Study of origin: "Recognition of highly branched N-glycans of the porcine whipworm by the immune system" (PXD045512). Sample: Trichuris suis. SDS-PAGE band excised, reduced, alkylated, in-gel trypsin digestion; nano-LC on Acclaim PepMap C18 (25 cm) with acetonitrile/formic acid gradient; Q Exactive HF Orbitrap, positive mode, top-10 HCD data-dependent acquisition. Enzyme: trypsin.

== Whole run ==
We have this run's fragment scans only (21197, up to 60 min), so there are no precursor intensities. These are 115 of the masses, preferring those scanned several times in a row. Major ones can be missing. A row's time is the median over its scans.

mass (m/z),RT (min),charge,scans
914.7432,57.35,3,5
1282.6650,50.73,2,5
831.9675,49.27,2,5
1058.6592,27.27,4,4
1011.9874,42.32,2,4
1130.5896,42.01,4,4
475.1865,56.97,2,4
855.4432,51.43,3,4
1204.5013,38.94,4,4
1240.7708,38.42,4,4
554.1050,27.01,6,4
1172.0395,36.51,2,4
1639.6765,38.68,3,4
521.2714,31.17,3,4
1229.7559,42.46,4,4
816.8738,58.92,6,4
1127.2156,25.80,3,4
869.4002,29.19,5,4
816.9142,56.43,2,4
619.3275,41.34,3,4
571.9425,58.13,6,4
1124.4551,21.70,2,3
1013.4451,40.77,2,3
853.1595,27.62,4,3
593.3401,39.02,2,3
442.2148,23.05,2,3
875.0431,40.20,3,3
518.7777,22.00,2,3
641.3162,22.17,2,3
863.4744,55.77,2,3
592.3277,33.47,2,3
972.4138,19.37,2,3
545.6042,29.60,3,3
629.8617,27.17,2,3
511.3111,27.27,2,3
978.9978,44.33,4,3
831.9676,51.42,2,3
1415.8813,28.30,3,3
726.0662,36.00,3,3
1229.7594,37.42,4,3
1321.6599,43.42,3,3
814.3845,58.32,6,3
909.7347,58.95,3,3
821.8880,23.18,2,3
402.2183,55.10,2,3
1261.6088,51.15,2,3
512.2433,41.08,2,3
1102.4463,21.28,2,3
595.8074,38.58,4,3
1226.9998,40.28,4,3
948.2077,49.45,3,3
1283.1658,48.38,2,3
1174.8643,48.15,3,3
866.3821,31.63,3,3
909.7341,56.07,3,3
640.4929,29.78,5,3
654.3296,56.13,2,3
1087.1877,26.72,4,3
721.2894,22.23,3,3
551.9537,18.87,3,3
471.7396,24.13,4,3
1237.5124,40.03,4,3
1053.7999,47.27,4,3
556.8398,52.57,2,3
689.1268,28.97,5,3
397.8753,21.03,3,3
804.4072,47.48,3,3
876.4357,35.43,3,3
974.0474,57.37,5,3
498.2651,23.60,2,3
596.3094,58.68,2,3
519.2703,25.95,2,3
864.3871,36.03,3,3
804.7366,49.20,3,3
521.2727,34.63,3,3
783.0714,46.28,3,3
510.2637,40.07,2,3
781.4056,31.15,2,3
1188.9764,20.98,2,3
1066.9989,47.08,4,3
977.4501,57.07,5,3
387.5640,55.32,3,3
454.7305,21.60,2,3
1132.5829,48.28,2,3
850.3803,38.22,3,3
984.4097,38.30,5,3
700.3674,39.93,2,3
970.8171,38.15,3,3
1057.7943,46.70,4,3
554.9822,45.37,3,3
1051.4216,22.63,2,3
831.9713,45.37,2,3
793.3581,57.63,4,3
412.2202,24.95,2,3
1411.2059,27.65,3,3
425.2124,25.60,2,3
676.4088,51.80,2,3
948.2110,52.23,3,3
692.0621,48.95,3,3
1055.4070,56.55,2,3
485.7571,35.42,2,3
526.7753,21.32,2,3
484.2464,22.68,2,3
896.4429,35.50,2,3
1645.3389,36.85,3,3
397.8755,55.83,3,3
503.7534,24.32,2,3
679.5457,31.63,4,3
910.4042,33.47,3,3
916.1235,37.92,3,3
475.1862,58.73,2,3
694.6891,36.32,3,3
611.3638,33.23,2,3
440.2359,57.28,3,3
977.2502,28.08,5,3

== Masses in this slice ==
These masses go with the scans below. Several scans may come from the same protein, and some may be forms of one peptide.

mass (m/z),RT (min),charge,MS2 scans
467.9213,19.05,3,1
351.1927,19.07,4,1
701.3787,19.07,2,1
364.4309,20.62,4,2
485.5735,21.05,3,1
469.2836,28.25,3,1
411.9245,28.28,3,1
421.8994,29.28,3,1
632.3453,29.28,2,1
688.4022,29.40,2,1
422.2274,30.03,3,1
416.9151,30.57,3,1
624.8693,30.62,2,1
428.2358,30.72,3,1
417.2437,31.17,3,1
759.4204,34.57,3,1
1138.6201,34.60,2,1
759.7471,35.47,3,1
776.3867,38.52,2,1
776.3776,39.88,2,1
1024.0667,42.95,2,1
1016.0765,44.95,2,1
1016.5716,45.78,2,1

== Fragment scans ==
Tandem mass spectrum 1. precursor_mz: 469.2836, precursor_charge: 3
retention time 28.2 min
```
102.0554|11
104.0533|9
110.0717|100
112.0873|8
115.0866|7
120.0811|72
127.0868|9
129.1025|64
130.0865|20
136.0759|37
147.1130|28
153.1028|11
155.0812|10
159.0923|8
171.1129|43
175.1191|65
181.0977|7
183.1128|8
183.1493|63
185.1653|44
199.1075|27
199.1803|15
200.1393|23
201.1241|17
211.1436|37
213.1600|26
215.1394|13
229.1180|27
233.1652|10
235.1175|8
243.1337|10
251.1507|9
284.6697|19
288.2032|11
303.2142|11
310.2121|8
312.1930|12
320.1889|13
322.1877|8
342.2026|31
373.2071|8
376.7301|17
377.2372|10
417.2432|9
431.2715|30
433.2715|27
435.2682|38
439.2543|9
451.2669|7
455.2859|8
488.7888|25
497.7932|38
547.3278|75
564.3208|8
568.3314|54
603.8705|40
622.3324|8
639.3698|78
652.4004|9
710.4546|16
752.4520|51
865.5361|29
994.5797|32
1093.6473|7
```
Ion assignments: 102.06 = imm(E); 110.07 = imm(H); 112.09 = imm(R-NH3); 171.11 = a2; 175.12 = y1; 181.10 = b2-H2O; 183.15 = int PL-CO; 185.17 = int LV-CO; 199.11 = b2; 201.12 = int VE-CO; 211.14 = int PL; 213.16 = int LV; 215.14 = int EL-CO; 229.12 = int VE; 243.13 = int EL; 284.67 = y4^2+; 303.21 = y2; 310.21 = int PLV; 312.19 = b3; 320.19 = y5^2+; 322.19 = int LAH; 342.20 = int LVE; 376.73 = y6^2+; 431.27 = y3; 433.27 = y7^2+; 435.27 = y11^3+; 439.25 = int PLVE; 455.29 = int LVEL; 488.79 = y8-H2O^2+; 497.79 = y8^2+; 547.33 = y9^2+; 568.33 = y4; 603.87 = y10^2+; 639.37 = y5; 652.40 = y11^2+; 752.45 = y6; 865.54 = y7; 994.58 = y8; 1093.65 = y9
Possible identities:
  TPLVELLAHQKR via the M+1 peak	high
Source protein: Coronin (M514_12832, A0A085MYA5)

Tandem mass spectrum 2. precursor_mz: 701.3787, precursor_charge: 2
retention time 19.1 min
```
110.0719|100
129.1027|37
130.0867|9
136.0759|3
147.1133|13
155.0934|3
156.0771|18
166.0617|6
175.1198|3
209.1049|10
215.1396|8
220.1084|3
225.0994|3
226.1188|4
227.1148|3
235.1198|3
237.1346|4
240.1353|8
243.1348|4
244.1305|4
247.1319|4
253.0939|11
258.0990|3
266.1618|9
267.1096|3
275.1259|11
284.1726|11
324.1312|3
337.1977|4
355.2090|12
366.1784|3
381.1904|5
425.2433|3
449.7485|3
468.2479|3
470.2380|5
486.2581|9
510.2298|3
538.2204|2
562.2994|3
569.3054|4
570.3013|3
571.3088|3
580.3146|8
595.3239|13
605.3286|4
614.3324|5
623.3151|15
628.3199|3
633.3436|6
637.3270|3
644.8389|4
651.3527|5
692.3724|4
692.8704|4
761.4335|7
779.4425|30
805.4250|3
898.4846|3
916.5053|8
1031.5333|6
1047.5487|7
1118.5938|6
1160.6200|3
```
Ion assignments: 110.07 = imm(H); 129.10 = y1-H2O; 130.09 = y1-NH3; 147.11 = y1; 209.10 = int AH; 215.14 = a2; 225.10 = int DH-CO; 235.12 = int HP; 243.13 = b2; 244.13 = int KD; 253.09 = int DH; 266.16 = y2-H2O; 284.17 = y2; 324.13 = int DAH; 337.20 = y3-H2O; 355.21 = y3; 381.19 = int KDH; 425.24 = int PLVD; 449.75 = y8-H2O^2+; 468.25 = b4-H2O; 470.24 = y4; 486.26 = b4; 510.23 = int EKDH; 569.31 = y5; 571.31 = y10-H2O^2+; 580.31 = y10^2+; 595.32 = a5; 623.32 = b5; 644.84 = y11^2+; 692.37 = parent-H2O^2+; 692.87 = parent-NH3^2+; 761.43 = y7-H2O; 779.44 = y7; 898.48 = y8-H2O; 916.51 = y8; 1031.53 = y9; 1047.55 = b9; 1118.59 = b10
Possible identities:
  IEKDHPLVDAHK	high
Source protein: Coronin (M514_12832, A0A085MYA5)

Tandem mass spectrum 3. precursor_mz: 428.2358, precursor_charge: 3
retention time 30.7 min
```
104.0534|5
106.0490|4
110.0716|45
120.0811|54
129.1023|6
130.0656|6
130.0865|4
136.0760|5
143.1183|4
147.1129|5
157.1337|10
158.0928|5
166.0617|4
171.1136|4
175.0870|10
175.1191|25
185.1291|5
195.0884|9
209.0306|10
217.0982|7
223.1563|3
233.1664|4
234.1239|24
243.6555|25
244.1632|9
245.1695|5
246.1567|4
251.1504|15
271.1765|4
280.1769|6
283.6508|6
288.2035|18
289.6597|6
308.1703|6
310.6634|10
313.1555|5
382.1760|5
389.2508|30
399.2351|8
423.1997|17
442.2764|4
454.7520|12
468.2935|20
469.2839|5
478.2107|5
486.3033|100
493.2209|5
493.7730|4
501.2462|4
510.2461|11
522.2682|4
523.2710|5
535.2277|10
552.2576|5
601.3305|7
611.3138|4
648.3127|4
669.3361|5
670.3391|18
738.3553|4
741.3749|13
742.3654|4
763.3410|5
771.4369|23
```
Ion assignments: 110.07 = imm(H); 120.08 = imm(F); 143.12 = int GI-CO; 158.09 = y1-NH3; 171.11 = int GI; 175.12 = y1; 195.09 = int HG; 223.16 = int LH-CO; 234.12 = a2; 243.66 = y4^2+; 251.15 = int LH; 271.18 = y2-NH3; 288.20 = y2; 308.17 = int LHG; 389.25 = y3; 423.20 = int HGID; 454.75 = y8^2+; 468.29 = y4-H2O; 486.30 = y4; 552.26 = b5-NH3; 601.33 = y5; 771.44 = y7
Possible identities:
  NFLHGIDPTLR	high
Source protein: Uncharacterized protein (M513_07443, A0A085NCD8)

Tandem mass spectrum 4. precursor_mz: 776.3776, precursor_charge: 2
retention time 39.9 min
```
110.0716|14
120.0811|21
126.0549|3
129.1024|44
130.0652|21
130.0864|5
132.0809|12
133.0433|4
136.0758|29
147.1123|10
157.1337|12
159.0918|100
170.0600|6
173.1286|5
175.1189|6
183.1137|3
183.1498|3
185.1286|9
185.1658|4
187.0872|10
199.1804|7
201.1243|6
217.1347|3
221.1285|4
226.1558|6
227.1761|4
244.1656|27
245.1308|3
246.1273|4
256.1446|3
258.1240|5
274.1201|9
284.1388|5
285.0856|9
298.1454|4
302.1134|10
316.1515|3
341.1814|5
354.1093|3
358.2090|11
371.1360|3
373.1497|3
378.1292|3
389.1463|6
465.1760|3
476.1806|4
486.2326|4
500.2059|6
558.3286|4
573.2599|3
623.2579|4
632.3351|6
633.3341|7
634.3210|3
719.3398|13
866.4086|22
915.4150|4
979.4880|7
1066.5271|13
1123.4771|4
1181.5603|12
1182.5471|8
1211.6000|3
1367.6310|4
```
Ion assignments: no assignments
Possible identities: unassigned

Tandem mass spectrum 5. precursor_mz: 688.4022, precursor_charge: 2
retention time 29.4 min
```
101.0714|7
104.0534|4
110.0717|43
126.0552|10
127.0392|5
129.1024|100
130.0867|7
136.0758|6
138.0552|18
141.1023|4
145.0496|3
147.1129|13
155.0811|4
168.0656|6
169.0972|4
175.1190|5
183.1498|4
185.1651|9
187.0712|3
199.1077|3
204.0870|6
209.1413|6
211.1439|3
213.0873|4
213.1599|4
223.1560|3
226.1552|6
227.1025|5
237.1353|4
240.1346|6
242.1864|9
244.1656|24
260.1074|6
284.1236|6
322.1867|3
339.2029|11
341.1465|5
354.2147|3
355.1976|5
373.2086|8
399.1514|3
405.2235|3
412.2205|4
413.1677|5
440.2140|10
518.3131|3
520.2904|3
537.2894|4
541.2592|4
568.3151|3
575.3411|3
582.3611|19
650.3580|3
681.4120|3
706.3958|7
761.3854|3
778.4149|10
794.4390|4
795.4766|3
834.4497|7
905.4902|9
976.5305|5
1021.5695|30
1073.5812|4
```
Ion assignments: 101.07 = imm(Q); 129.10 = y1-H2O; 130.09 = y1-NH3; 147.11 = y1; 226.16 = y2-H2O; 244.17 = y2; 339.20 = int PLQ; 341.15 = int PEN; 354.21 = y3-H2O; 355.20 = y3-NH3; 440.21 = int PENV; 575.34 = y10^2+; 582.36 = y5; 794.44 = b7; 795.48 = y7; 1021.57 = y9
Possible identities:
  (+42.01)-ALKPENVPLQPK	high
Source protein: Uncharacterized protein (M513_07443, A0A085NCD8)

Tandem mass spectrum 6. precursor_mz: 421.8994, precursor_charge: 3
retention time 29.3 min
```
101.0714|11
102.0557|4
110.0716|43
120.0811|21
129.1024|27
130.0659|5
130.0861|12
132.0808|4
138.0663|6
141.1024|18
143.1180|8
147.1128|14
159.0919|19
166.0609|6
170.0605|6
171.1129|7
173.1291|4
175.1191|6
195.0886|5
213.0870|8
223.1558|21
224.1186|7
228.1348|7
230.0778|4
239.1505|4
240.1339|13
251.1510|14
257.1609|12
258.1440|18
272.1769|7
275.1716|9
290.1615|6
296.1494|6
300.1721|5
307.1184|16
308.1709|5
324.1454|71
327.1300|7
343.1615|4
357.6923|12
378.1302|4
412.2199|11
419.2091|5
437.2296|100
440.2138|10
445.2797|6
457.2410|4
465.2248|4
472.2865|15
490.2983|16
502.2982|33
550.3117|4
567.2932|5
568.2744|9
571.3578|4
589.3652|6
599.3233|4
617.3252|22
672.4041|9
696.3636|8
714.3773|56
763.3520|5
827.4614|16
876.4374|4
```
Ion assignments: 101.07 = imm(Q); 110.07 = imm(H); 129.10 = y1-H2O; 130.09 = y1-NH3; 143.12 = int GL-CO; 147.11 = y1; 159.09 = imm(W); 171.11 = int GL; 213.09 = int PD; 223.16 = int HI-CO; 228.13 = int GGL; 230.08 = int DGG; 251.15 = int HI; 257.16 = y2-H2O; 258.14 = y2-NH3; 272.18 = a2; 275.17 = y2; 296.15 = int WH-CO; 300.17 = b2; 324.15 = int WH; 327.13 = int PDGG; 343.16 = int DGGL; 357.69 = y7^2+; 437.23 = b3; 440.21 = int PDGGL; 445.28 = y4; 502.30 = y5; 550.31 = b4; 567.29 = y10-NH3^2+; 568.27 = int PDGGLQ; 617.33 = y6; 696.36 = y7-H2O; 714.38 = y7; 827.46 = y8; 876.44 = b8
Possible identities:
  IWHIPDGGLQK	high
Source protein: Coronin (M514_12832, A0A085MYA5)

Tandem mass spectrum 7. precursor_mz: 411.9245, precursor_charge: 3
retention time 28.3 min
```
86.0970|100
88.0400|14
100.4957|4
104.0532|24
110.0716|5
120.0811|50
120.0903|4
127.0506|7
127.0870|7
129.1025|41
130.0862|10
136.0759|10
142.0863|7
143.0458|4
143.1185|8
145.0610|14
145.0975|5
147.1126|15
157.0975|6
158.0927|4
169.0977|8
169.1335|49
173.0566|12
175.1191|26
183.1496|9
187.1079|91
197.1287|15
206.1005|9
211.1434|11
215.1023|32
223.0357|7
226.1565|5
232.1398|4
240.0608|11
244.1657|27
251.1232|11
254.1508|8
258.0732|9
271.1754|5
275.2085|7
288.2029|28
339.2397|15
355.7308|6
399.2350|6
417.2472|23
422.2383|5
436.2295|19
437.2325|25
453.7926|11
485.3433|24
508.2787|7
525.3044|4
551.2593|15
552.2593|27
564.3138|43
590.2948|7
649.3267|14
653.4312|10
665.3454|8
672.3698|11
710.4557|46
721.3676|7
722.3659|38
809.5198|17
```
Ion assignments: 86.10 = imm(L/I); 88.04 = a1; 129.10 = y1-H2O; 130.09 = y1-NH3; 147.11 = y1; 187.11 = a2; 215.10 = b2; 254.15 = int PVG; 275.21 = y2; 339.24 = int PLK; 355.73 = y7^2+; 422.24 = int PVGPA; 453.79 = y9^2+; 485.34 = y4; 653.43 = y6; 710.46 = y7; 809.52 = y8
Possible identities:
  DVLPVGPAPLKK	high
Source protein: Uncharacterized protein (M513_07443, A0A085NCD8)

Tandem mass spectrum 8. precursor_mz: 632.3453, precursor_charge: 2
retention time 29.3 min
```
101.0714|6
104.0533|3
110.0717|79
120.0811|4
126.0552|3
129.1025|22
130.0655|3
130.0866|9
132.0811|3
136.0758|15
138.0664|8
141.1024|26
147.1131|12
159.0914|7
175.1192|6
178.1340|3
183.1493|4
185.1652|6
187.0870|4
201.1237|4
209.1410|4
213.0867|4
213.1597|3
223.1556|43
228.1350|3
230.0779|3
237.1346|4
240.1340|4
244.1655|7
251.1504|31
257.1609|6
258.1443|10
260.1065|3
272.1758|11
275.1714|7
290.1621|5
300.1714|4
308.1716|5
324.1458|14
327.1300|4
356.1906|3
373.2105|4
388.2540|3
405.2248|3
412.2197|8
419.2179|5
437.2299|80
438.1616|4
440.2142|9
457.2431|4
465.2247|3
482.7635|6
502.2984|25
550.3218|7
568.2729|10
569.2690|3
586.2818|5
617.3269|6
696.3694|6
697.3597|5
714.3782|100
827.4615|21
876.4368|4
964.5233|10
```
Same neutral mass as scan 6, in a different charge state and at about the same time. Shared peaks include that scan's b3, b8, y1, y2, y5, y6, y7 and y8.
Ion assignments: 101.07 = imm(Q); 110.07 = imm(H); 129.10 = y1-H2O; 130.09 = y1-NH3; 147.11 = y1; 159.09 = imm(W); 213.09 = int PD; 223.16 = int HI-CO; 228.14 = int GGL; 230.08 = int DGG; 251.15 = int HI; 257.16 = y2-H2O; 258.14 = y2-NH3; 272.18 = a2; 275.17 = y2; 300.17 = b2; 324.15 = int WH; 327.13 = int PDGG; 356.19 = int GGLQ; 388.25 = y3; 419.22 = b3-H2O; 437.23 = b3; 440.21 = int PDGGL; 482.76 = y9^2+; 502.30 = y5; 568.27 = int PDGGLQ; 617.33 = y6; 696.37 = y7-H2O; 714.38 = y7; 827.46 = y8; 876.44 = b8; 964.52 = y9
Possible identities:
  IWHIPDGGLQK	high
Source protein: Coronin (M514_12832, A0A085MYA5)

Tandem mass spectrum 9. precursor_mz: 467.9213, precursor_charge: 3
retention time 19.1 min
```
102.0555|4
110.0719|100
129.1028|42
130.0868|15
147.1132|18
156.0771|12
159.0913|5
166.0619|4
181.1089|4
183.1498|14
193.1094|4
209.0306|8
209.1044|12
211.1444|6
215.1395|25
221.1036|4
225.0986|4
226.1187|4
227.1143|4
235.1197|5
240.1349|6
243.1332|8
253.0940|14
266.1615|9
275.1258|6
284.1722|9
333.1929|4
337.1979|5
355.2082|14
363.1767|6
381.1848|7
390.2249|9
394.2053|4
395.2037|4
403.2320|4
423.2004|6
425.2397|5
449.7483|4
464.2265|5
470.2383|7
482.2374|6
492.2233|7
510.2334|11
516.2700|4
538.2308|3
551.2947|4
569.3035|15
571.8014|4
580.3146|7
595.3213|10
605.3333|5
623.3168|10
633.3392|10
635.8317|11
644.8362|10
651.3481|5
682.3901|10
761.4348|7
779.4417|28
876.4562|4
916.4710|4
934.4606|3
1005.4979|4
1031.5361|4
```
Same neutral mass as scan 2, in a different charge state and at about the same time. Shared peaks include scan 2's y2, y3, y4, y5, y7, y9, y10^2+ and y11^2+.
Ion assignments: 102.06 = imm(E); 110.07 = imm(H); 129.10 = y1-H2O; 130.09 = y1-NH3; 147.11 = y1; 181.11 = int AH-CO; 183.15 = int PL-CO; 209.10 = int AH; 211.14 = int PL; 215.14 = a2; 225.10 = int DH-CO; 235.12 = b4-NH3^2+; 243.13 = b2; 253.09 = int DH; 266.16 = y2-H2O; 284.17 = y2; 337.20 = y3-H2O; 355.21 = y3; 390.22 = y7^2+; 423.20 = int VDAH; 425.24 = int PLVD; 449.75 = y8-H2O^2+; 470.24 = y4; 510.23 = int EKDH; 516.27 = y9^2+; 551.29 = y5-H2O; 569.30 = y5; 571.80 = y10-NH3^2+; 580.31 = y10^2+; 595.32 = a5; 623.32 = b5; 633.34 = int PLVDAH; 635.83 = y11-H2O^2+; 644.84 = y11^2+; 682.39 = y6; 761.43 = y7-H2O; 779.44 = y7; 1031.54 = y9
Possible identities:
  IEKDHPLVDAHK	high
Source protein: Coronin (M514_12832, A0A085MYA5)

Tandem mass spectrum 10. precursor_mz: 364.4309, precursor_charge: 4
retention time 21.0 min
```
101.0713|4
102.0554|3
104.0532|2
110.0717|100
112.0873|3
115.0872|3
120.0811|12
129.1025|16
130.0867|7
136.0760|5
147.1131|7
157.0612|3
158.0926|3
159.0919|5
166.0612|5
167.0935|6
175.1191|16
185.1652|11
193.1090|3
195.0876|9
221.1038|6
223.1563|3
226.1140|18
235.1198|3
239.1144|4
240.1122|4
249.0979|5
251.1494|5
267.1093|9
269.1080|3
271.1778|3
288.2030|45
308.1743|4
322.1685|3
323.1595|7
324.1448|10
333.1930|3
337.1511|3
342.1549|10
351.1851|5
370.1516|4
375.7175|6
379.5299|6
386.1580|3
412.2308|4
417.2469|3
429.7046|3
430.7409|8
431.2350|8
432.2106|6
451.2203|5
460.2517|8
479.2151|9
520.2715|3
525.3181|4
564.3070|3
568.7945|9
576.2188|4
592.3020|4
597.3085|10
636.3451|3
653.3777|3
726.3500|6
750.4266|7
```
Ion assignments: 102.06 = imm(E); 110.07 = imm(H); 112.09 = imm(R-NH3); 120.08 = imm(F); 158.09 = y1-NH3; 167.09 = a2; 175.12 = y1; 195.09 = b2; 223.16 = int HI-CO; 239.11 = int HE-CO; 240.11 = b4^2+; 249.10 = int HE-H2O; 251.15 = int HI; 267.11 = int HE; 271.18 = y2-NH3; 288.20 = y2; 324.14 = b3-H2O; 342.15 = b3; 429.70 = b7^2+; 432.21 = y7^2+; 451.22 = a4; 460.25 = y4; 479.22 = b4; 564.31 = a5; 592.30 = b5; 597.31 = y5; 726.35 = y6
Possible identities:
  HGFHIHEHGDLR	high
Source protein: Superoxide dismutase [Cu-Zn] (M514_10059, A0A085NHE6)

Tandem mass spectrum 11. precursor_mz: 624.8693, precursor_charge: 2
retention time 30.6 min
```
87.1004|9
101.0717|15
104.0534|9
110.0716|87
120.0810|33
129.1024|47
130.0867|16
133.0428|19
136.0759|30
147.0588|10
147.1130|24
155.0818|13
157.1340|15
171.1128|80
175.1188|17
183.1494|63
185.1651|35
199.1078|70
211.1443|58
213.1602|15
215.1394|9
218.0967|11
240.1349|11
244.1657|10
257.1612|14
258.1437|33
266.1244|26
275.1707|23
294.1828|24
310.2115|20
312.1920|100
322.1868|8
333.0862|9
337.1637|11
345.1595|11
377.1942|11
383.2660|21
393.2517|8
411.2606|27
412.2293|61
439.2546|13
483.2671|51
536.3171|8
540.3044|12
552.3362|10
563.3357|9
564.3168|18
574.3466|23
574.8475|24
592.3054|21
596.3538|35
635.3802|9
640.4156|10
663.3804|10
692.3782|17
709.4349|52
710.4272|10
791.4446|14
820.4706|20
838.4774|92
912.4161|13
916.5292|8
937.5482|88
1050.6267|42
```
Ion assignments: 101.07 = imm(Q); 110.07 = imm(H); 129.10 = y1-H2O; 130.09 = y1-NH3; 147.11 = y1; 171.11 = a2; 183.15 = int PL-CO; 185.17 = int LV-CO; 199.11 = b2; 211.14 = int PL; 213.16 = int LV; 257.16 = y2-H2O; 258.14 = y2-NH3; 266.12 = int HQ; 275.17 = y2; 294.18 = b3-H2O; 310.21 = int PLV; 312.19 = b3; 322.19 = int LAH; 337.16 = int AHQ; 383.27 = a4; 393.25 = b4-H2O; 411.26 = b4; 412.23 = y3; 439.25 = int PLVE; 483.27 = y4; 540.30 = b5; 552.34 = int PLVEL; 574.35 = y10^2+; 574.85 = y10^2+ isotope; 596.35 = y5; 635.38 = b6-H2O; 709.43 = y6; 820.47 = y7-H2O; 838.48 = y7; 937.55 = y8; 1050.63 = y9
Possible identities:
  TPLVELLAHQK	high
Source protein: Coronin (M514_12832, A0A085MYA5)

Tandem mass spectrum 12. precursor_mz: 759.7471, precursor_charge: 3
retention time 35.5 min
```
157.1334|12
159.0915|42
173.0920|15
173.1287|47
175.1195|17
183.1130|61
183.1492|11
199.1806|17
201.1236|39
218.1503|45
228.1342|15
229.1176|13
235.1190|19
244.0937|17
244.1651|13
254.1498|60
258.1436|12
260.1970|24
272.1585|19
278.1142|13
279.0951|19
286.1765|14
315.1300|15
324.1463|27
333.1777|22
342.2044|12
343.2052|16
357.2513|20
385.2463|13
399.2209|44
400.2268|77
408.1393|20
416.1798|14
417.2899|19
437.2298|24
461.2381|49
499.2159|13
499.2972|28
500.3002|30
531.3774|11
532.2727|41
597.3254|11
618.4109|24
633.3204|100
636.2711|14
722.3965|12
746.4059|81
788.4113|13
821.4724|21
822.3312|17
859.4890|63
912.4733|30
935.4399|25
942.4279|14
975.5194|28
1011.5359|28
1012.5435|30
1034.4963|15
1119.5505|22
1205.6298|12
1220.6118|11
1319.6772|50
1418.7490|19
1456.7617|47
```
Ion assignments: 159.09 = imm(W); 173.09 = int TA; 173.13 = a2; 183.11 = b2-H2O; 201.12 = b2; 218.15 = y2; 235.12 = int HP; 244.09 = int GAD; 244.17 = a3; 254.15 = b3-H2O; 272.16 = b3; 286.18 = int TAI; 315.13 = int AGAD; 324.15 = int WH; 333.18 = y3; 357.25 = a4; 385.25 = b4; 437.23 = int LWH; 461.24 = y5; 499.22 = int PTAN(+0.98)N; 532.27 = y6; 633.32 = y7; 746.41 = y8; 788.41 = y16-H2O^2+; 821.47 = b7; 859.49 = y9; 1205.63 = b11; 1319.68 = b12; 1418.75 = b13; 1456.76 = y15
Possible identities:
  VTAILWHPTAN(+0.98)NVLLTAGADAK	medium
  VTAILWHPTANN(+0.98)VLLTAGADAK	very low
Source protein: Coronin (M514_12832, A0A085MYA5)

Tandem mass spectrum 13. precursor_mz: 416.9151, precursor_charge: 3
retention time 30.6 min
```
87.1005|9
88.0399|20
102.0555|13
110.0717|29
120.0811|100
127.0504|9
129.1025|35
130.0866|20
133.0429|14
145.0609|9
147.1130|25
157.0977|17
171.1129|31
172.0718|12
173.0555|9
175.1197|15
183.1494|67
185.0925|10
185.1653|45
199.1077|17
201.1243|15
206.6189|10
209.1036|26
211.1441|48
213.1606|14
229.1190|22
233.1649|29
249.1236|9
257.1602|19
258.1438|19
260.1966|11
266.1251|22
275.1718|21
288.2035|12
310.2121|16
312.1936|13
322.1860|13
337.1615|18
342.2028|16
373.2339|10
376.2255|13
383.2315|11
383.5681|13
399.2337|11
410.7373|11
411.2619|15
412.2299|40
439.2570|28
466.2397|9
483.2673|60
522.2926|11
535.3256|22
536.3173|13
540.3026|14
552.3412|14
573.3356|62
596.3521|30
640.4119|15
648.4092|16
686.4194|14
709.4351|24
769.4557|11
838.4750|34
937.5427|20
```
Same neutral mass as scan 11, in a different charge state and at about the same time. Recurring here: that scan's y1, y2, y3, y4, y5, y6, y7 and y8.
Ion assignments: 102.06 = imm(E); 110.07 = imm(H); 129.10 = y1-H2O; 130.09 = y1-NH3; 147.11 = y1; 171.11 = a2; 199.11 = b2; 206.62 = y3^2+; 257.16 = y2-H2O; 258.14 = y2-NH3; 275.17 = y2; 310.21 = int PLV; 312.19 = b3; 322.19 = int LAH; 337.16 = int AHQ; 342.20 = int LVE; 383.23 = y10^3+; 383.57 = y10^3+ isotope; 410.74 = y7-H2O^2+; 411.26 = b4; 412.23 = y3; 439.26 = int PLVE; 466.24 = y4-NH3; 483.27 = y4; 522.29 = b5-H2O; 540.30 = b5; 552.34 = int PLVEL; 596.35 = y5; 709.44 = y6; 838.48 = y7; 937.54 = y8
Possible identities:
  TPLVELLAHQK	high
Source protein: Coronin (M514_12832, A0A085MYA5)

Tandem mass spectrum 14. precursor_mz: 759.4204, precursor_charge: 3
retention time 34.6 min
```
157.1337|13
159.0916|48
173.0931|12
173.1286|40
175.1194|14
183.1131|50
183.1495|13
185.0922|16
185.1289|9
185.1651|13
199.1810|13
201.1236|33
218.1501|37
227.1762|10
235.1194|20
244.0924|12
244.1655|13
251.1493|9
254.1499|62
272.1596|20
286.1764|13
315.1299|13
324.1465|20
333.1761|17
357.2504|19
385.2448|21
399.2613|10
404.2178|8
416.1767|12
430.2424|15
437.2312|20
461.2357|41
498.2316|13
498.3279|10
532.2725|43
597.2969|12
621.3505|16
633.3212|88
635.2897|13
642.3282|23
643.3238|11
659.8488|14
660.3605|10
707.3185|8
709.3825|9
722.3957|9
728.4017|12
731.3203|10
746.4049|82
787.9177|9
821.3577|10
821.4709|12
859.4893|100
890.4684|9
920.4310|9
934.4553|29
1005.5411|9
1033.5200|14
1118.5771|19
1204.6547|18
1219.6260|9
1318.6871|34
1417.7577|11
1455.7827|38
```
Ion assignments: 157.13 = int AI-CO; 159.09 = imm(W); 173.09 = int TA; 173.13 = a2; 183.11 = b2-H2O; 185.13 = int AI; 199.18 = int IL-CO; 201.12 = b2; 218.15 = y2; 227.18 = int IL; 235.12 = int HP; 244.09 = int GAD; 244.17 = a3; 254.15 = b3-H2O; 272.16 = b3; 286.18 = int TAI; 315.13 = int AGAD; 324.15 = int WH; 333.18 = y3; 357.25 = a4; 385.24 = b4; 399.26 = int TAIL; 404.22 = y4; 437.23 = int LWH; 461.24 = y5; 498.23 = int PTANN; 498.33 = b5; 532.27 = y6; 597.30 = int PTANNV; 633.32 = y7; 659.85 = b12^2+; 709.38 = b13^2+; 728.40 = y15^2+; 746.40 = y8; 787.92 = y16-H2O^2+; 821.47 = b7; 859.49 = y9; 1204.65 = b11; 1318.69 = b12; 1417.76 = b13; 1455.78 = y15
Possible identities:
  VTAILWHPTANNVLLTAGADAK	high
Source protein: Coronin (M514_12832, A0A085MYA5)

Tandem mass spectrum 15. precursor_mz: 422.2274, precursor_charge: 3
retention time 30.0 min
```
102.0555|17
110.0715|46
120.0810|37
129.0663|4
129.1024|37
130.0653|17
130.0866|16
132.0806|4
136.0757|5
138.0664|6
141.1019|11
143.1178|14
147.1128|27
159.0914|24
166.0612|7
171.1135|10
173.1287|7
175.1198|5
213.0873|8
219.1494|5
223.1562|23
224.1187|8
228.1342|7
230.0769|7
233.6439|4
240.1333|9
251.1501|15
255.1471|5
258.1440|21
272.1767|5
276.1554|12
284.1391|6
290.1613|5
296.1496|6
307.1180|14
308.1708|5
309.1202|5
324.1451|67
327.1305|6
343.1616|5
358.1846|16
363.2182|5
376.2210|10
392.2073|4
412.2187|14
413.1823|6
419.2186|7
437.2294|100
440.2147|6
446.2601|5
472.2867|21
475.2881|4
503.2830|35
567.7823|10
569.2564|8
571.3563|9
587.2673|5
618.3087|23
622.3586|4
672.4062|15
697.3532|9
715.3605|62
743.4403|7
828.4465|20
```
Relative to scan 6, this peptide measures about 0.98 Da heavier. Recurring here: that scan's b3 and y1. Moved by the same mass: scan 6's y2 to 276.16, y4 to 446.26, y5 to 503.28, y6 to 618.31, y7 to 715.36.
Ion assignments: 110.07 = imm(H); 129.10 = y1-H2O; 130.09 = y1-NH3; 143.12 = int GL-CO; 147.11 = y1; 159.09 = imm(W); 171.11 = int GL; 213.09 = int PD; 223.16 = int HI-CO; 228.13 = int GGL; 230.08 = int DGG; 251.15 = int HI; 258.14 = y2-H2O; 272.18 = a2; 276.16 = y2; 296.15 = int WH-CO; 324.15 = int WH; 327.13 = int PDGG; 343.16 = int DGGL; 358.18 = y7^2+; 419.22 = b3-H2O; 437.23 = b3; 440.21 = int PDGGL; 446.26 = y4; 503.28 = y5; 567.78 = y10-NH3^2+; 569.26 = int PDGGLQ(+0.98); 618.31 = y6; 697.35 = y7-H2O; 715.36 = y7; 828.45 = y8
Possible identities:
  IWHIPDGGLQ(+0.98)K	high
Source protein: Coronin (M514_12832, A0A085MYA5)

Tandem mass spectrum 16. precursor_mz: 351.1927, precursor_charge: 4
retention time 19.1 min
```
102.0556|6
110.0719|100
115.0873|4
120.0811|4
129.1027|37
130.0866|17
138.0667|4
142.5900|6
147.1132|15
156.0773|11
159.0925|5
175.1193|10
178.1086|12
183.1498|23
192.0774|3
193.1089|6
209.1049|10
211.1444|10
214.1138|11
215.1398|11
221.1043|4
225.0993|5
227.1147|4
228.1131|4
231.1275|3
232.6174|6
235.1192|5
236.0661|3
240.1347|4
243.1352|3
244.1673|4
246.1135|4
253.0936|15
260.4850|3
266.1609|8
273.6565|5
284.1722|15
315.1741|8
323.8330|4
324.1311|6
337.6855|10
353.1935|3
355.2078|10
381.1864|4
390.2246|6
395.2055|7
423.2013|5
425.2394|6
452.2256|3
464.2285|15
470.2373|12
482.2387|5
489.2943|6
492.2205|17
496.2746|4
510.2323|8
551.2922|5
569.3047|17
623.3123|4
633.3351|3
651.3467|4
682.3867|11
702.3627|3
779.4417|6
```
Same neutral mass as scan 9, at another charge and at about the same time. The peaks in common include that scan's y1, y2, y3, y4, y5, y6, y7 and y7^2+.
Ion assignments: 102.06 = imm(E); 110.07 = imm(H); 129.10 = y1-H2O; 130.09 = y1-NH3; 142.59 = y2^2+; 147.11 = y1; 178.11 = y3^2+; 183.15 = int PL-CO; 209.10 = int AH; 211.14 = int PL; 215.14 = a2; 225.10 = int DH-CO; 235.12 = b4-NH3^2+; 243.14 = b2; 253.09 = int DH; 260.49 = y7^3+; 266.16 = y2-H2O; 284.17 = y2; 324.13 = int DAH; 355.21 = y3; 381.19 = int KDH; 390.22 = y7^2+; 423.20 = int VDAH; 425.24 = int PLVD; 452.23 = y4-H2O; 470.24 = y4; 496.27 = int PLVDA; 510.23 = int EKDH; 551.29 = y5-H2O; 569.30 = y5; 623.31 = b5; 633.34 = int PLVDAH; 682.39 = y6; 702.36 = b6-H2O; 779.44 = y7
Possible identities:
  IEKDHPLVDAHK	high
Source protein: Coronin (M514_12832, A0A085MYA5)

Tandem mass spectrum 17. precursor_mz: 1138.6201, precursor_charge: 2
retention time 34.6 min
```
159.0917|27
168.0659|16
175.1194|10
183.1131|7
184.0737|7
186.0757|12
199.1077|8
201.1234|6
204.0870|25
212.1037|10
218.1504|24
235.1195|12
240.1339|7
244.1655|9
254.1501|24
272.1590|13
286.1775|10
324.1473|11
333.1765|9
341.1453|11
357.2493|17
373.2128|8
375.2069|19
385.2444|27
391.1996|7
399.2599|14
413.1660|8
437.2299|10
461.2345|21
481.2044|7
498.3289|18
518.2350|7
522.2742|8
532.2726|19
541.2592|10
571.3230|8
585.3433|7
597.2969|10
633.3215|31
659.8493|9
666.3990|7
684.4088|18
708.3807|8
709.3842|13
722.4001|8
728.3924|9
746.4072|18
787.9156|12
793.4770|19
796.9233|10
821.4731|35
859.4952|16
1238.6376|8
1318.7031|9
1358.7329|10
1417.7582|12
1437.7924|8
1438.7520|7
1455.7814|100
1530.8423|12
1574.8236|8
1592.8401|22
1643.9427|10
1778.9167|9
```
The same neutral mass as scan 14, at another charge and at about the same time. Recurring here: scan 14's y3, y5, y6, y7, y8, y9, y15 and y15^2+.
Ion assignments: 159.09 = imm(W); 183.11 = b2-H2O; 199.11 = int PT; 201.12 = b2; 218.15 = y2; 235.12 = int HP; 244.17 = a3; 254.15 = b3-H2O; 272.16 = b3; 286.18 = int TAI; 324.15 = int WH; 333.18 = y3; 357.25 = a4; 385.24 = b4; 399.26 = int TAIL; 437.23 = int LWH; 461.23 = y5; 498.33 = b5; 532.27 = y6; 597.30 = int PTANNV; 633.32 = y7; 659.85 = b12^2+; 666.40 = b6-H2O; 684.41 = b6; 709.38 = b13^2+; 728.39 = y15^2+; 746.41 = y8; 787.92 = y16-H2O^2+; 793.48 = a7; 796.92 = y16^2+; 821.47 = b7; 859.50 = y9; 1318.70 = b12; 1358.73 = y14; 1417.76 = b13; 1438.75 = y15-NH3; 1455.78 = y15; 1530.84 = b14; 1574.82 = y16-H2O; 1592.84 = y16; 1778.92 = y17
Possible identities:
  VTAILWHPTANNVLLTAGADAK	high
Source protein: Coronin (M514_12832, A0A085MYA5)

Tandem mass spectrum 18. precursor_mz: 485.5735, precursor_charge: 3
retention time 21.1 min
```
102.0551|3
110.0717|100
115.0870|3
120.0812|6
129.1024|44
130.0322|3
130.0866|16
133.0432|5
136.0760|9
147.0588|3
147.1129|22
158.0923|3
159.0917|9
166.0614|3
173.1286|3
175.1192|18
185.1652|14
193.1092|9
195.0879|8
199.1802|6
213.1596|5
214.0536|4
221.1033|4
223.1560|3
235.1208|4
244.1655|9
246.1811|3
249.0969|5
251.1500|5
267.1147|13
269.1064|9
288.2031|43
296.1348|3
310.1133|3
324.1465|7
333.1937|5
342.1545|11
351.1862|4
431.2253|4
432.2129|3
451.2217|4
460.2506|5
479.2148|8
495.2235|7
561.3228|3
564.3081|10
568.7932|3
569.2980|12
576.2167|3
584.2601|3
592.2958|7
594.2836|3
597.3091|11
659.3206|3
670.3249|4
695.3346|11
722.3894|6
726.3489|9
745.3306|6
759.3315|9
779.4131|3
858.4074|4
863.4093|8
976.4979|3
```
Same neutral mass as scan 10, in a different charge state and at about the same time. The peaks in common include scan 10's b4, b5, y1, y2, y4, y5, y6 and y7^2+.
Ion assignments: 102.06 = imm(E); 110.07 = imm(H); 120.08 = imm(F); 158.09 = y1-NH3; 175.12 = y1; 195.09 = b2; 223.16 = int HI-CO; 251.15 = int HI; 288.20 = y2; 310.11 = int HGD; 324.15 = b3-H2O; 342.15 = b3; 432.21 = y7^2+; 451.22 = a4; 460.25 = y4; 479.21 = b4; 564.31 = a5; 584.26 = b10^2+; 592.30 = b5; 597.31 = y5; 659.32 = y11^2+; 726.35 = y6; 858.41 = b7; 863.41 = y7; 976.50 = y8
Possible identities:
  HGFHIHEHGDLR	high
Source protein: Superoxide dismutase [Cu-Zn] (M514_10059, A0A085NHE6)

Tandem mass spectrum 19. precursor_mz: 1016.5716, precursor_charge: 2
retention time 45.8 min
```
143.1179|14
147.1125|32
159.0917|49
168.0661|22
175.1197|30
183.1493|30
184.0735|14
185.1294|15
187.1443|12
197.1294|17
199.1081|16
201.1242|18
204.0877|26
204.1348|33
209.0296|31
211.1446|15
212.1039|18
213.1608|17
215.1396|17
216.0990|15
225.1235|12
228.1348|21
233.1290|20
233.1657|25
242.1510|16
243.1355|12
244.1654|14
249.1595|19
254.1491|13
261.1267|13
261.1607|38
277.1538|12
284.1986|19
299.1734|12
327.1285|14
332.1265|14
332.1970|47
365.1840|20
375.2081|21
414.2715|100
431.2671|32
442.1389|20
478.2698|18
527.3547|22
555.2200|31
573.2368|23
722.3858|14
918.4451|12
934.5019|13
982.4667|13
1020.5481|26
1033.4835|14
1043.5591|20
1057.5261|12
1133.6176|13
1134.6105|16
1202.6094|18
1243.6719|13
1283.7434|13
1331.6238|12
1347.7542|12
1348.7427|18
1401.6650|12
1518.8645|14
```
Ion assignments: 147.11 = y1; 204.13 = y2; 212.10 = int GGP; 233.17 = a2; 261.16 = b2; 284.20 = int LAV; 332.20 = b3; 414.27 = y4; 431.27 = b4; 527.35 = y5
Possible identities:
  FLAVIVEGSGGPFMVIPIGK via the M+1 peak	fairly high
Source protein: Coronin (M514_12832, A0A085MYA5)

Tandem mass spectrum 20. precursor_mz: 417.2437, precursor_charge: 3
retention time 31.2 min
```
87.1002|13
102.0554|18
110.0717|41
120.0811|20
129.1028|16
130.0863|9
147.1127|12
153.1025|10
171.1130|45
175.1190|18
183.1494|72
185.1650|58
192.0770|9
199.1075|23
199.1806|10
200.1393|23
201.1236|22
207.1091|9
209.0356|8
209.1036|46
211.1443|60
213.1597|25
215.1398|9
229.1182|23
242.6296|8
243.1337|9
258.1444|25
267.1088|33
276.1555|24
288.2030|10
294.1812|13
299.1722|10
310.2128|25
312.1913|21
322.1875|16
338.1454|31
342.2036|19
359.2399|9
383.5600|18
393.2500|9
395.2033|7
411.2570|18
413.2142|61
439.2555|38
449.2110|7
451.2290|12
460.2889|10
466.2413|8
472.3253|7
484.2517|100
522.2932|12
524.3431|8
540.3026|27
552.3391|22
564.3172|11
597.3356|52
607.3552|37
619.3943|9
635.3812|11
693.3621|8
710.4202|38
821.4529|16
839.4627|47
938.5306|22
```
Compared with scan 11, the neutral mass is about 0.99 Da heavier. Recurring here: scan 11's b2, b3, b4, b5 and y1. Moved by the same mass: that scan's y2 to 276.16, y3 to 413.21, y4 to 484.25, y5 to 597.34, y6 to 710.42.
Ion assignments: 102.06 = imm(E); 110.07 = imm(H); 129.10 = y1-H2O; 130.09 = y1-NH3; 147.11 = y1; 171.11 = a2; 183.15 = int PL-CO; 185.17 = int LV-CO; 199.11 = b2; 201.12 = int VE-CO; 207.11 = y3^2+; 209.10 = int AH; 211.14 = int PL; 213.16 = int LV; 215.14 = int EL-CO; 229.12 = int VE; 242.63 = y4^2+; 243.13 = int EL; 258.14 = y2-H2O; 267.11 = int HQ(+0.98); 276.16 = y2; 294.18 = b3-H2O; 299.17 = y5^2+; 310.21 = int PLV; 312.19 = b3; 322.19 = int LAH; 338.15 = int AHQ(+0.98); 342.20 = int LVE; 383.56 = y10^3+; 393.25 = b4-H2O; 395.20 = y3-H2O; 411.26 = b4; 413.21 = y3; 439.26 = int PLVE; 451.23 = int LAHQ(+0.98); 466.24 = y4-H2O; 484.25 = y4; 522.29 = b5-H2O; 540.30 = b5; 552.34 = int PLVEL; 597.34 = y5; 635.38 = b6-H2O; 710.42 = y6; 821.45 = y7-H2O; 839.46 = y7; 938.53 = y8
Possible identities:
  TPLVELLAHQ(+0.98)K	high
Source protein: Coronin (M514_12832, A0A085MYA5)

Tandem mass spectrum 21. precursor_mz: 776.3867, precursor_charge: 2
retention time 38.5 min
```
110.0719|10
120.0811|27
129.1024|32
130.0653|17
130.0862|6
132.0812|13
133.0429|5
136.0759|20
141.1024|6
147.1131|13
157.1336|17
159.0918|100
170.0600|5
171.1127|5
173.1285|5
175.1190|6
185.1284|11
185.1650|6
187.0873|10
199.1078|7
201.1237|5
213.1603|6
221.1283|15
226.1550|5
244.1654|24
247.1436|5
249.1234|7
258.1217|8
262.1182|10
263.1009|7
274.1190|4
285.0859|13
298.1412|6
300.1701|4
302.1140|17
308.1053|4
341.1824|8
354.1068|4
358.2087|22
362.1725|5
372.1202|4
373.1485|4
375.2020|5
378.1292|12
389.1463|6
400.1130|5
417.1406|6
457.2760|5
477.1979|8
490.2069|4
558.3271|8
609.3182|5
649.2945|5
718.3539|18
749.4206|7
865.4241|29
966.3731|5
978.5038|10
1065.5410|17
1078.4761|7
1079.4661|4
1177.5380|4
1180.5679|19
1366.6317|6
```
Ion assignments: 120.08 = imm(F); 129.10 = y1-H2O; 130.09 = y1-NH3; 133.04 = imm(C(cam)); 147.11 = y1; 157.13 = a2; 159.09 = imm(W); 173.13 = int SL-CO; 185.13 = b2; 201.12 = int SL; 226.16 = y2-H2O; 244.17 = y2; 258.12 = int AW; 274.12 = int WD-CO; 302.11 = int WD; 308.11 = int FC(+57.02); 341.18 = y3-NH3; 358.21 = y3; 373.15 = int AWD; 389.15 = int WDS; 457.28 = y4; 558.33 = y5; 718.35 = y6; 865.42 = y7; 978.50 = y8; 1065.54 = y9; 1180.57 = y10
Possible identities:
  IAWDSLFC(+57.02)TVNPK via the M+1 peak	high
Source protein: Coronin (M514_12832, A0A085MYA5)

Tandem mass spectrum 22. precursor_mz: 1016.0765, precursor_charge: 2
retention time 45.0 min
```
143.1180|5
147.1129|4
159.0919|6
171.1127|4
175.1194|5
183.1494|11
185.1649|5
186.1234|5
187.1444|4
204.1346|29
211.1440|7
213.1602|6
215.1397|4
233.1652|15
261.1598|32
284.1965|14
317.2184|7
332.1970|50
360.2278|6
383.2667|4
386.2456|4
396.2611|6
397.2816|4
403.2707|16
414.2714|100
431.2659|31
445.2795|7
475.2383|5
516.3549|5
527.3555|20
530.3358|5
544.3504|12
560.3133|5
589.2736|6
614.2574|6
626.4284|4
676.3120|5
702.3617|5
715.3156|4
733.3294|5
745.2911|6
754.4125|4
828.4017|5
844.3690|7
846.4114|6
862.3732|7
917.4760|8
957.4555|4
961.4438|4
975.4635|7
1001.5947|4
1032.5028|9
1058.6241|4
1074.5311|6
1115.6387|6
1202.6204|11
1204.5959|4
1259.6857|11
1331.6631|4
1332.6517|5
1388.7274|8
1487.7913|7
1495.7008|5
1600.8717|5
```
Ion assignments: 143.12 = int AV-CO; 147.11 = y1; 171.11 = int AV; 183.15 = int IP-CO; 185.16 = int VI-CO; 186.12 = y2-H2O; 204.13 = y2; 211.14 = int IP; 213.16 = int VI; 233.17 = a2; 261.16 = b2; 284.20 = int LAV; 317.22 = y3; 332.20 = b3; 383.27 = int AVIV; 396.26 = y4-H2O; 397.28 = int LAVI; 403.27 = a4; 414.27 = y4; 431.27 = b4; 475.24 = int PFMV; 516.35 = a5; 527.36 = y5; 544.35 = b5; 626.43 = y6; 1001.59 = y9; 1115.64 = y11; 1259.69 = y13; 1388.73 = y14; 1487.79 = y15; 1600.87 = y16
Possible identities:
  FLAVIVEGSGGPFMVIPIGK	high
Source protein: Coronin (M514_12832, A0A085MYA5)

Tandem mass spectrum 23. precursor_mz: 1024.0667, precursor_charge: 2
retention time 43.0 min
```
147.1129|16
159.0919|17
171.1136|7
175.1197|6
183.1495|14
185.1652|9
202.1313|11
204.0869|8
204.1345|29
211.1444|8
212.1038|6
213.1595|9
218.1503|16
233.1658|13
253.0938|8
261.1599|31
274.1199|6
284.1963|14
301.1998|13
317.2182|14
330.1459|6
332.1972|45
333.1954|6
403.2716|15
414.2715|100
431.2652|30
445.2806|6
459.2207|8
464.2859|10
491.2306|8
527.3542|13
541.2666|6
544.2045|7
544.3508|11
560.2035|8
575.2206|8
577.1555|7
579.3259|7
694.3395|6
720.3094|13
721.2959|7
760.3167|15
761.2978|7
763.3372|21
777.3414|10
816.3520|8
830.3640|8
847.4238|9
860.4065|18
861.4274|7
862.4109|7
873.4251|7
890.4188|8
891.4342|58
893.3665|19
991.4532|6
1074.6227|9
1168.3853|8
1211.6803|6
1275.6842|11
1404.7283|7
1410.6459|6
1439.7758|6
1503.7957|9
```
Relative to scan 22, the neutral mass is about 15.98 Da heavier. Shared peaks include that scan's b3, b4, b5, y1, y2, y3, y4 and y5. Moved by the same mass: scan 22's y13 to 1275.68, y14 to 1404.73, y15 to 1503.80.
Ion assignments: 147.11 = y1; 171.11 = int AV; 183.15 = int IP-CO; 185.17 = int VI-CO; 204.13 = y2; 211.14 = int IP; 212.10 = int GGP; 213.16 = int VI; 233.17 = a2; 261.16 = b2; 284.20 = int LAV; 317.22 = y3; 332.20 = b3; 403.27 = a4; 414.27 = y4; 431.27 = b4; 491.23 = int PFM(+15.99)V; 527.35 = y5; 544.35 = b5; 1211.68 = y13-CH4SO; 1275.68 = y13; 1404.73 = y14; 1503.80 = y15
Possible identities:
  FLAVIVEGSGGPFM(+15.99)VIPIGK	high
Source protein: Coronin (M514_12832, A0A085MYA5)

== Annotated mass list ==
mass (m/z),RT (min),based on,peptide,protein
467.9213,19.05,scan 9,IEKDHPLVDAHK,Coronin (A0A085MYA5)
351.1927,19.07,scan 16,IEKDHPLVDAHK,Coronin (A0A085MYA5)
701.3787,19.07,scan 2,IEKDHPLVDAHK,Coronin (A0A085MYA5)
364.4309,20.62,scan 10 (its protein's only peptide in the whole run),HGFHIHEHGDLR,Superoxide dismutase [Cu-Zn] (A0A085NHE6) (rests on one peptide)
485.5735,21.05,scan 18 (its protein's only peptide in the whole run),HGFHIHEHGDLR,Superoxide dismutase [Cu-Zn] (A0A085NHE6) (rests on one peptide)
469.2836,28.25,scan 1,TPLVELLAHQKR via the M+1 peak,Coronin (A0A085MYA5)
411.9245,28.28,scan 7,DVLPVGPAPLKK,Uncharacterized protein (A0A085NCD8)
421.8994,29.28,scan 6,IWHIPDGGLQK,Coronin (A0A085MYA5)
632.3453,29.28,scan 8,IWHIPDGGLQK,Coronin (A0A085MYA5)
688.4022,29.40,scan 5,(+42.01)-ALKPENVPLQPK,Uncharacterized protein (A0A085NCD8)
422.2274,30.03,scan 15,IWHIPDGGLQ(+0.98)K,Coronin (A0A085MYA5)
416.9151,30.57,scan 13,TPLVELLAHQK,Coronin (A0A085MYA5)
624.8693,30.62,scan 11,TPLVELLAHQK,Coronin (A0A085MYA5)
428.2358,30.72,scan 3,NFLHGIDPTLR,Uncharacterized protein (A0A085NCD8)
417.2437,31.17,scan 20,TPLVELLAHQ(+0.98)K,Coronin (A0A085MYA5)
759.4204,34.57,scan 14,VTAILWHPTANNVLLTAGADAK,Coronin (A0A085MYA5)
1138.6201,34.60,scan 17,VTAILWHPTANNVLLTAGADAK,Coronin (A0A085MYA5)
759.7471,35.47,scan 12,VTAILWHPTAN(+0.98)NVLLTAGADAK (site uncertain),Coronin (A0A085MYA5)
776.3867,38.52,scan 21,IAWDSLFC(+57.02)TVNPK via the M+1 peak,Coronin (A0A085MYA5)
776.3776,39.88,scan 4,not assigned,-
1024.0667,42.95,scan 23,FLAVIVEGSGGPFM(+15.99)VIPIGK,Coronin (A0A085MYA5)
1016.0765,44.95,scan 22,FLAVIVEGSGGPFMVIPIGK,Coronin (A0A085MYA5)
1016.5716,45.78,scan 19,FLAVIVEGSGGPFMVIPIGK via the M+1 peak,Coronin (A0A085MYA5)

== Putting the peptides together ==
- Scans 1, 2, 6, 8, 9, 11, 12, 13, 14, 15, 16, 17, 19, 20, 21, 22 and 23: 7 peptides of Coronin (M514_12832, A0A085MYA5). These scans cover residues 570-602, 606-617, 644-654 and 658-691 of its 1299 residues.
- Scans 3, 5 and 7: 3 peptides of Uncharacterized protein (M513_07443, A0A085NCD8). These scans cover residues 2-13, 39-49 and 230-241 of its 256 residues.